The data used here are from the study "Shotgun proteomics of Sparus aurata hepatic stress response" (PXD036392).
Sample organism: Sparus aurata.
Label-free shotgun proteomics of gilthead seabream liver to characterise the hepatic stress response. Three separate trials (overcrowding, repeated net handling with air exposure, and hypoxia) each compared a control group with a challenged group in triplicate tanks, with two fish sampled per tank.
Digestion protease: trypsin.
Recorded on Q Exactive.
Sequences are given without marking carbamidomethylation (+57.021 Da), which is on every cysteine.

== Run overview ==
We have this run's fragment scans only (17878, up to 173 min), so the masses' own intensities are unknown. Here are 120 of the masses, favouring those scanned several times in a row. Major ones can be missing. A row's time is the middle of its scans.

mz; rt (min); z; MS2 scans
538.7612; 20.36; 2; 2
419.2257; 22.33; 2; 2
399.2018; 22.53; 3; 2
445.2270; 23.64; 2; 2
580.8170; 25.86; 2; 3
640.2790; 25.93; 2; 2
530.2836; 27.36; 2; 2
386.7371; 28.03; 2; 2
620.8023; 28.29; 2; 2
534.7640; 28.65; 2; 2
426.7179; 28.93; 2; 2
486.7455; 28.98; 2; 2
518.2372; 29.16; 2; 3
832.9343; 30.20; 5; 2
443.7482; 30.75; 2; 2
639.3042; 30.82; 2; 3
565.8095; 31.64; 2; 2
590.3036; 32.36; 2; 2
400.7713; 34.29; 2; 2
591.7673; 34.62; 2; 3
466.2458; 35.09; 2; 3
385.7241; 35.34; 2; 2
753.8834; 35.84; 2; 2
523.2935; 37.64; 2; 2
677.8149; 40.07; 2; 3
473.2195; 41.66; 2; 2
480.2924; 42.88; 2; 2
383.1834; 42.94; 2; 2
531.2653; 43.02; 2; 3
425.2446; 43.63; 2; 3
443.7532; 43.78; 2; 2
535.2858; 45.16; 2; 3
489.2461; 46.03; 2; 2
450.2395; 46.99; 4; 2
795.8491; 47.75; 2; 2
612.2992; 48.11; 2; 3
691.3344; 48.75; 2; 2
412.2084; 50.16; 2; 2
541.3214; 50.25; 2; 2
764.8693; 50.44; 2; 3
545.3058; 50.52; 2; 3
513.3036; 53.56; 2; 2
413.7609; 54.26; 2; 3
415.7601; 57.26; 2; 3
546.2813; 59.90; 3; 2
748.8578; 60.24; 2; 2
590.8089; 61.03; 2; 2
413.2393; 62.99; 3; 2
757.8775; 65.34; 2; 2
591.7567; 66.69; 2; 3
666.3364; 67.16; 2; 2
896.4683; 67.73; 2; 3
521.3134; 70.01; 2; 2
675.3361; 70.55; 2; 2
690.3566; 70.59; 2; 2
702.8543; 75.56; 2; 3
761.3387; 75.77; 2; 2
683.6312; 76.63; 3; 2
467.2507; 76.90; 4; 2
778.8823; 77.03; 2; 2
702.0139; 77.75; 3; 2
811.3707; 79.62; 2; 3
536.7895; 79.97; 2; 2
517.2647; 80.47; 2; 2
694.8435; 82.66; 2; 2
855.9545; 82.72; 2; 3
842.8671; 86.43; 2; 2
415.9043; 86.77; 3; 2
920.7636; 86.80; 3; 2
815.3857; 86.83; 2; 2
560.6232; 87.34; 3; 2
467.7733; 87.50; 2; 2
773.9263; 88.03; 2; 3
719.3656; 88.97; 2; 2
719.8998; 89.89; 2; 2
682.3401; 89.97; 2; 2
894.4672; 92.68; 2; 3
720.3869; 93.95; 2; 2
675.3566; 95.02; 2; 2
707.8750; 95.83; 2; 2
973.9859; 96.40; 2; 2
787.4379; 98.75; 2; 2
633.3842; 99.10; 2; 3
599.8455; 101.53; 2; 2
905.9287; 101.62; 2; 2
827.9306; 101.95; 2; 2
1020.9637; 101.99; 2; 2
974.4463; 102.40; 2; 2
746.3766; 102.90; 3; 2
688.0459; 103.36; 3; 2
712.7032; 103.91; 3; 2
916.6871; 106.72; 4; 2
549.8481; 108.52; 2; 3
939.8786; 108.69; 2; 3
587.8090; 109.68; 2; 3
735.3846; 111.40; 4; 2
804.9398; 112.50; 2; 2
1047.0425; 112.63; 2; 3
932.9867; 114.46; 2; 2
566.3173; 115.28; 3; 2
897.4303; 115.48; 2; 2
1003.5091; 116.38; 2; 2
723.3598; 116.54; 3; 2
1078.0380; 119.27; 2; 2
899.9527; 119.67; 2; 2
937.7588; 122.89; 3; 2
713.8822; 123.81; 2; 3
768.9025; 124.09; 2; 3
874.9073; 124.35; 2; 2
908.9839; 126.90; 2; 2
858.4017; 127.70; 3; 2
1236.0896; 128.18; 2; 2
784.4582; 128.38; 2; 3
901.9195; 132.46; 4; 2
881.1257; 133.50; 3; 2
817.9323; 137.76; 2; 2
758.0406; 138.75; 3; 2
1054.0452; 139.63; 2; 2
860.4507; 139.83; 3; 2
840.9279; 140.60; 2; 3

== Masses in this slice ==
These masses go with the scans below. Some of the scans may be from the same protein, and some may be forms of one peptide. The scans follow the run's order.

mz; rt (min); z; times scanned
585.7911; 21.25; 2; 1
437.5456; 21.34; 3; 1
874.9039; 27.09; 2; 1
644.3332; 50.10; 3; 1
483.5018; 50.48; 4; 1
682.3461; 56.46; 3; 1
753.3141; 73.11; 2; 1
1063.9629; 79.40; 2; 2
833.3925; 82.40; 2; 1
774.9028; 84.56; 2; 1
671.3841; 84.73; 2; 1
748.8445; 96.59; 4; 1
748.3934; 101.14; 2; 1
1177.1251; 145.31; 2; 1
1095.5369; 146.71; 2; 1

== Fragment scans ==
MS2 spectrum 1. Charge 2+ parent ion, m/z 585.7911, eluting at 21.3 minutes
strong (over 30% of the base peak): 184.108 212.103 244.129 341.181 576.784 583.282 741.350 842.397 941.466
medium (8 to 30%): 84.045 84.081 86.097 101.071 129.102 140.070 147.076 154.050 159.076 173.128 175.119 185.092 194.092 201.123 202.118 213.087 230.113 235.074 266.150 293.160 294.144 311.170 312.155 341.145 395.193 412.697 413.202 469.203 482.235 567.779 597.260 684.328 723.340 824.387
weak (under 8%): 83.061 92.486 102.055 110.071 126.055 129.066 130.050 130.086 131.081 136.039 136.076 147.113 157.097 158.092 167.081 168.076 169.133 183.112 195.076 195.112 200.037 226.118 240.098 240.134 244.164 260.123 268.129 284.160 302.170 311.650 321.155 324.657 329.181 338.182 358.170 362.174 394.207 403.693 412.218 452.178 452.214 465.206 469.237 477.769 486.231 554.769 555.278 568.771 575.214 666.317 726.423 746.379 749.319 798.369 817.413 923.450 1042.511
Explained peaks: 842.40 y8 | 741.35 y7 | 212.10 b2-H2O | 576.78 precursor-H2O++ | 941.47 y9 | 583.28 y5 | 230.11 b2 | 173.13 int TV-CO | 684.33 y6 | 101.07 a1 | 311.17 b3-H2O | 413.20 b4-NH3 | 482.24 y4 | 175.12 y1 | 84.05 imm(Q-NH3) | 201.12 int TV | 202.12 a2 | 723.34 y7-H2O | 213.09 b2-NH3 | 412.70 y8-H2O++ | 824.39 y8-H2O | 159.08 int TG | 312.16 b3-NH3 | 284.16 int TVT-H2O | 158.09 y1-NH3 | 362.17 y7-H2O++ | 260.12 int TGT | 183.11 int TV-H2O | 1042.51 y10 | 329.18 b3 | 923.45 y9-H2O | 469.24 b5-H2O | 666.32 y6-H2O | 338.18 y2 | 136.08 imm(Y) | 412.22 b4-H2O | 465.21 y4-NH3 | 302.17 int TVT | 131.08 int TG-CO | 321.16 y2-NH3
Best hit: QTVTGTTSGYR
Certainty: 99%
Competing matches: none in contention

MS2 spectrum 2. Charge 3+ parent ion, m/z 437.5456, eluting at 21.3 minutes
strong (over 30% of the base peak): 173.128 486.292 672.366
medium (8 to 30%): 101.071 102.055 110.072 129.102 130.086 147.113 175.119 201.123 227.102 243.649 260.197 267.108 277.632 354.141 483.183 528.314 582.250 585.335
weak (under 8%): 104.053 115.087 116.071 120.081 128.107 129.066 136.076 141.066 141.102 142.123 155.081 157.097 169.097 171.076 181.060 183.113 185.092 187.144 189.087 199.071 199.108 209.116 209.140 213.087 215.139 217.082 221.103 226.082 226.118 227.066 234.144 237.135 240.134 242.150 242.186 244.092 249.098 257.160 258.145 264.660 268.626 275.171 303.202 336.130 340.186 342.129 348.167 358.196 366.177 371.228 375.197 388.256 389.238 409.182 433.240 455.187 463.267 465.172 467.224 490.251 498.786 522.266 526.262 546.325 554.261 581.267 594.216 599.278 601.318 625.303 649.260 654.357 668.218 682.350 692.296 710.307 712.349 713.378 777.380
Explained peaks: 486.29 y4 | 260.20 y2 | 129.10 y1-H2O | 147.11 y1 | 483.18 b4 | 110.07 imm(H) | 130.09 y1-NH3 | 101.07 imm(Q) | 582.25 b5 | 102.06 imm(E) | 243.65 y4++ | 354.14 b3 | 340.19 int PEL | 371.23 y3-H2O | 601.32 y5 | 348.17 int HEV-H2O | 366.18 int HEV | 342.13 int DPE | 189.09 a2 | 712.35 y6-NH3 | 336.13 b3-H2O | 455.19 a4 | 465.17 b4-H2O | 389.24 y3 | 710.31 b6 | 242.19 y2-H2O | 199.07 b2-H2O | 217.08 b2 | 692.30 b6-H2O
Best hit: SEHEVQDPELK
Certainty: 99%
Competing matches: none in contention

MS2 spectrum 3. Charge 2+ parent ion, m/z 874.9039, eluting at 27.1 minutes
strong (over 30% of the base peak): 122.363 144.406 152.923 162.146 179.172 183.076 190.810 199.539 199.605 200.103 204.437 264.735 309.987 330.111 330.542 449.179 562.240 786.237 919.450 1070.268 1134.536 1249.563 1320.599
Explained peaks: 1249.56 y11 | 919.45 y8 | 1320.60 y12 | 200.10 b2 | 1134.54 y10 | 183.08 b2-NH3
Best hit: AQSAAADSQANTELSER
Certainty: 90%
Competing matches: none in contention

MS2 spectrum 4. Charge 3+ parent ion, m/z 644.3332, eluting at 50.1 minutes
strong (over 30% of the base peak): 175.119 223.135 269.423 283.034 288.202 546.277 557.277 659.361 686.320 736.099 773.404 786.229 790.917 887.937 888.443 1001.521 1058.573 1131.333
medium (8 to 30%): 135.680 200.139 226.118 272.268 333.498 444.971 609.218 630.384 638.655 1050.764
Explained peaks: 773.40 b6 | 888.44 y14++ isotope | 175.12 y1 | 686.32 y5-NH3 | 546.28 b4 | 223.14 y3++ | 887.94 y14++ | 659.36 b5 | 557.28 y4-NH3 | 1001.52 b8 | 638.66 precursor-NH3+++
Best hit: RFQNINVENIEENRR
Certainty: 99%
Competing matches: none in contention

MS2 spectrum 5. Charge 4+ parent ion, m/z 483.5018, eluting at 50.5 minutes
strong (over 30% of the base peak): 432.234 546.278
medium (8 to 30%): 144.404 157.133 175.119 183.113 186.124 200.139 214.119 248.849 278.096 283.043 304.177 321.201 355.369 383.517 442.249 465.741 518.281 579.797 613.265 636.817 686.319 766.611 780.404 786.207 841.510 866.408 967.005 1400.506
Explained peaks: 546.28 b4 | 432.23 b3 | 518.28 a4 | 304.18 b2 | 579.80 y9++ | 465.74 y7++ | 636.82 y10++ | 175.12 y1 | 686.32 y5-NH3
Best hit: RFQNINVENIEENRR
Certainty: 99%
Competing matches: none in contention

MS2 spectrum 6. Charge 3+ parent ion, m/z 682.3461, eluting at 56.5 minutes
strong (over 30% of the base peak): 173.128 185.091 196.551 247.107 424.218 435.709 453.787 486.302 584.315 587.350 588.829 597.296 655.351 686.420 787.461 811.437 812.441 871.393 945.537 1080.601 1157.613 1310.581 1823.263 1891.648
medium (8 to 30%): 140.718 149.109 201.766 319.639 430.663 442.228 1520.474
Explained peaks: 486.30 y4 | 587.35 y5 | 435.71 b7-H2O++ | 787.46 y7 | 1157.61 y11 | 871.39 b7-NH3 | 945.54 y9 | 686.42 y6
Best hit: QYEVRPDPDGTTVTPITR
Certainty: 90%
Competing matches: none in contention

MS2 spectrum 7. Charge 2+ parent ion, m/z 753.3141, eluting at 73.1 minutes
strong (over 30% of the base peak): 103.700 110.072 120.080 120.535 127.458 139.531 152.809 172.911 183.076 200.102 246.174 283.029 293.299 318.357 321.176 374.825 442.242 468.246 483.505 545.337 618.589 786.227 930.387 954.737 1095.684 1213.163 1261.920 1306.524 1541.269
Explained peaks: 1306.52 y11 | 930.39 y8 | 183.08 b2-NH3 | 200.10 b2 | 321.18 y3 | 120.08 imm(F) | 468.25 y4
Best hit: AQNDFSDEMFSSK
Certainty: 90%
Competing matches: none in contention

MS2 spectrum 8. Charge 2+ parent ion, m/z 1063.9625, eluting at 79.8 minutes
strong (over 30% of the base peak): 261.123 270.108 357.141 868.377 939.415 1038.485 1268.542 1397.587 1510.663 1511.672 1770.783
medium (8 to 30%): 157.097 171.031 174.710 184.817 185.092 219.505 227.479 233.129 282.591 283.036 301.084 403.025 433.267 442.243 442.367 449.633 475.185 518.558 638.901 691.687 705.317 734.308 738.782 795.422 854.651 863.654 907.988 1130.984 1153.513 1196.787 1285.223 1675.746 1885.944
Explained peaks: 1397.59 y12 | 357.14 b4 | 939.42 y8 | 1770.78 y15 | 1511.67 y13 isotope | 1268.54 y11 | 1510.66 y13 | 261.12 int PY | 868.38 y7 | 270.11 int PGD | 1038.49 y9 | 705.32 y6 | 233.13 int PY-CO | 1153.51 y10 | 185.09 b2 | 157.10 a2
Best hit: SPGDPYLEDDVAYNSEAER
Certainty: 99%
Competing matches: none in contention

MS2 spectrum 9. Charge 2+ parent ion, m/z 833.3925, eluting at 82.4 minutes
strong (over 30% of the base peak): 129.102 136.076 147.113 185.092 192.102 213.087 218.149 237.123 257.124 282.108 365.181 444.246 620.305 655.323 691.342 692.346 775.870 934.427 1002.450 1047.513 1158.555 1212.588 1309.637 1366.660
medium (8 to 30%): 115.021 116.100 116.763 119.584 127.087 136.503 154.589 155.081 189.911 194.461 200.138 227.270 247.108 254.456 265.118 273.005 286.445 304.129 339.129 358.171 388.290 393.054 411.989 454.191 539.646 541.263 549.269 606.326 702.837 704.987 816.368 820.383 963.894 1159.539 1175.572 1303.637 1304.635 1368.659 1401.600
Explained peaks: 655.32 y11++ | 1212.59 y10 | 1002.45 y8 | 444.25 y4 | 185.09 a2 | 218.15 y2 | 1309.64 y11 | 282.11 b3-H2O | 775.87 y14++ | 213.09 b2 | 1366.66 y12 | 147.11 y1 | 129.10 y1-H2O | 816.37 y7 | 339.13 b4-H2O | 454.19 b5 | 200.14 y2-H2O | 549.27 y9-H2O++ | 541.26 y5-NH3
Best hit: DPSGPPLWEENPEAK
Certainty: 99%
Competing matches: none in contention

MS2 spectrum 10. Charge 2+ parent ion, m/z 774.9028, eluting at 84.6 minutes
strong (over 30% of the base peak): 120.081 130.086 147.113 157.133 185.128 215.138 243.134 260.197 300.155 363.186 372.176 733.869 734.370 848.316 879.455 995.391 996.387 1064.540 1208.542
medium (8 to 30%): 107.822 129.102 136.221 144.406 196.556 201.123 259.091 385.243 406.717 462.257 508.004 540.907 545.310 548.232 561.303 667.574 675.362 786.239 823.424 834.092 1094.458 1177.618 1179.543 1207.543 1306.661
Explained peaks: 243.13 b2 | 215.14 a2 | 300.16 int ELG | 147.11 y1 | 1064.54 y10 | 120.08 imm(F) | 363.19 y3 | 879.46 y8 | 372.18 b3 | 130.09 y1-NH3 | 1177.62 y11 | 462.26 y4 | 129.10 y1-H2O | 1306.66 y12 | 675.36 y6
Best hit: IEELGQGFNVVSEK
Certainty: 95%
Competing matches: none in contention

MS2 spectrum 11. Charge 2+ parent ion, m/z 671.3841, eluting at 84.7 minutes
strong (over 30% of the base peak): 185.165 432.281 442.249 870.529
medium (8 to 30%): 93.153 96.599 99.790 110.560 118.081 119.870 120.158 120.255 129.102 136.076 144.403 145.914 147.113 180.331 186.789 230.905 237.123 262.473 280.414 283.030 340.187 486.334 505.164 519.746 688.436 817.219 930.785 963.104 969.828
Explained peaks: -
Best hit: unassigned

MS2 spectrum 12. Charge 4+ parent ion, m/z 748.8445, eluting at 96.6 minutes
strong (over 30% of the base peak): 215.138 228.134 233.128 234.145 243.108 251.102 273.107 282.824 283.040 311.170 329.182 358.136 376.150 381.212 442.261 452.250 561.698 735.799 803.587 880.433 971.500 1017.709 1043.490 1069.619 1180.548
Explained peaks: 228.13 b2 | 381.21 y3 | 1180.55 y9 | 234.15 y2 | 880.43 y7 | 1043.49 y8 | 452.25 y4 | 442.26 b4 | 376.15 int PYD | 358.14 int NQD | 329.18 b3 | 311.17 b3-H2O | 243.11 int NQ | 215.14 int TL
Best hit: INTLNQDTPYDYGSVMHYHQYAFSK
Certainty: 90%
Competing matches: none in contention

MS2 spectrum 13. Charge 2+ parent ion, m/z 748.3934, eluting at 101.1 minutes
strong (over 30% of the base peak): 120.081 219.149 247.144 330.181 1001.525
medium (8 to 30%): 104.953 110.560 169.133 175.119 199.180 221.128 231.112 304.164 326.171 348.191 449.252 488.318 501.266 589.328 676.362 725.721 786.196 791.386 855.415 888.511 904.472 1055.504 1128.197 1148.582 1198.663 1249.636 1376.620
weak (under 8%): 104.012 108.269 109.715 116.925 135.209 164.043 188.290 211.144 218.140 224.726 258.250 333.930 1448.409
Explained peaks: 1001.53 y10 | 120.08 imm(F) | 219.15 a2 | 247.14 b2 | 330.18 b3-H2O | 348.19 b3 | 791.39 y8 | 676.36 y7 | 326.17 int PLD | 1249.64 y12 | 501.27 y10++ | 589.33 y6 | 1148.58 y11 | 904.47 y9 | 211.14 int PL
Best hit: VFTFPLDSGTANVK
Certainty: 99%
Competing matches: none in contention

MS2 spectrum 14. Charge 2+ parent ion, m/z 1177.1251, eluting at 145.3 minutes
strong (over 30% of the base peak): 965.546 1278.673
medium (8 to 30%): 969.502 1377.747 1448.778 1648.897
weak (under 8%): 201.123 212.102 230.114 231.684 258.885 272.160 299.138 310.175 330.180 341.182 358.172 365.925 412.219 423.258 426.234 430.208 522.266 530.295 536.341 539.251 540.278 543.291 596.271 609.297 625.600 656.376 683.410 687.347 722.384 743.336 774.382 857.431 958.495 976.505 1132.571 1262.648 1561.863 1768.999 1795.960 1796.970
Explained peaks: 1278.67 y11 | 965.55 y8 | 1448.78 y13 | 1377.75 y12 | 1648.90 y15 | 540.28 b6-H2O | 976.51 b10 | 1796.97 y16 isotope | 656.38 int PNAFLL | 310.18 y2 | 358.17 b4 | 543.29 int PNAFL | 687.35 b7-H2O | 958.50 b10-H2O | 536.34 y4 | 430.21 int PNAF | 1561.86 y14 | 1795.96 y16 | 201.12 int SL | 230.11 b3 | 596.27 int PSEPNA | 774.38 b8-H2O | 212.10 b3-H2O | 423.26 y3 | 683.41 y5 | 330.18 a4 | 272.16 int SLA
Best hit: TGAQSLFSLAVPSEPNAFLLYK
Certainty: 99%
Competing matches: none in contention

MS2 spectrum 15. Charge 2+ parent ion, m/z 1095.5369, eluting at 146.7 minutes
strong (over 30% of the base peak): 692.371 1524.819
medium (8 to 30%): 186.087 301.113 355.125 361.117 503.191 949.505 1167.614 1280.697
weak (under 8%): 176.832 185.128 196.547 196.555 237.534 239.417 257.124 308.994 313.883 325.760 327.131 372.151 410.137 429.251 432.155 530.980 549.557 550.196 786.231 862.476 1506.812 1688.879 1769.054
Explained peaks: 1524.82 y14 | 692.37 y6 | 949.51 y9 | 1167.61 y11 | 1280.70 y12 | 361.12 b3 | 503.19 b5 | 301.11 int DNA | 186.09 int NA | 185.13 int LA | 429.25 int PFLA | 372.15 int DNAA | 862.48 y8 | 1506.81 y14-H2O | 257.12 int NAA | 432.16 b4
Best hit: MDNAAYPFLAFSGIPSVSFR
Certainty: 90%
Competing matches: none in contention

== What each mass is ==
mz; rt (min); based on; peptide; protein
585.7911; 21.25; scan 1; QTVTGTTSGYR; c7a
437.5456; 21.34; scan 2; SEHEVQDPELK; PA2G4
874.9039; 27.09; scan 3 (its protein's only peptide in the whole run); AQSAAADSQANTELSER; ELKS/RAB6-interacting/CAST family member 1 (A0A671VQJ0) (rests on one peptide)
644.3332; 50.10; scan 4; RFQNINVENIEENRR; aldob
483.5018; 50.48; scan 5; RFQNINVENIEENRR; aldob
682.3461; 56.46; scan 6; QYEVRPDPDGTTVTPITR; si:dkey-91i10.3
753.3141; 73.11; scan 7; AQNDFSDEMFSSK; c7a
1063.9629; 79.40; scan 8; SPGDPYLEDDVAYNSEAER; Metalloendopeptidase (A0A671X9Q6)
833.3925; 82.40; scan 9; DPSGPPLWEENPEAK; PDIA5
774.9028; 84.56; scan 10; IEELGQGFNVVSEK; c7a
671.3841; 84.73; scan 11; not assigned; -
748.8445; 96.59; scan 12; INTLNQDTPYDYGSVMHYHQYAFSK; Metalloendopeptidase (A0A671X9Q6)
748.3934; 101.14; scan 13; VFTFPLDSGTANVK; Pentraxin family member (A0A671V938)
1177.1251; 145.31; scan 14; TGAQSLFSLAVPSEPNAFLLYK; Pentraxin family member (A0A671V938)
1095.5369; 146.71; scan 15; MDNAAYPFLAFSGIPSVSFR; Transferrin receptor protein 1 (A0A671UQF5)

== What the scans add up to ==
- Scans 1, 7 and 10: 3 peptides of Complement component C7 (c7a, A0A671V8N2). These scans cover residues 121-134, 176-188 and 199-209 of its 826 residues.
- Scans 8 and 12: 2 peptides of Metalloendopeptidase (LOC115586111, A0A671X9Q6). These scans cover residues 40-58 and 196-220 of its 256 residues.
- Scans 13 and 14: 2 peptides of Pentraxin family member (LOC115570704, A0A671V938). These scans cover residues 25-38 and 61-82 of its 228 residues.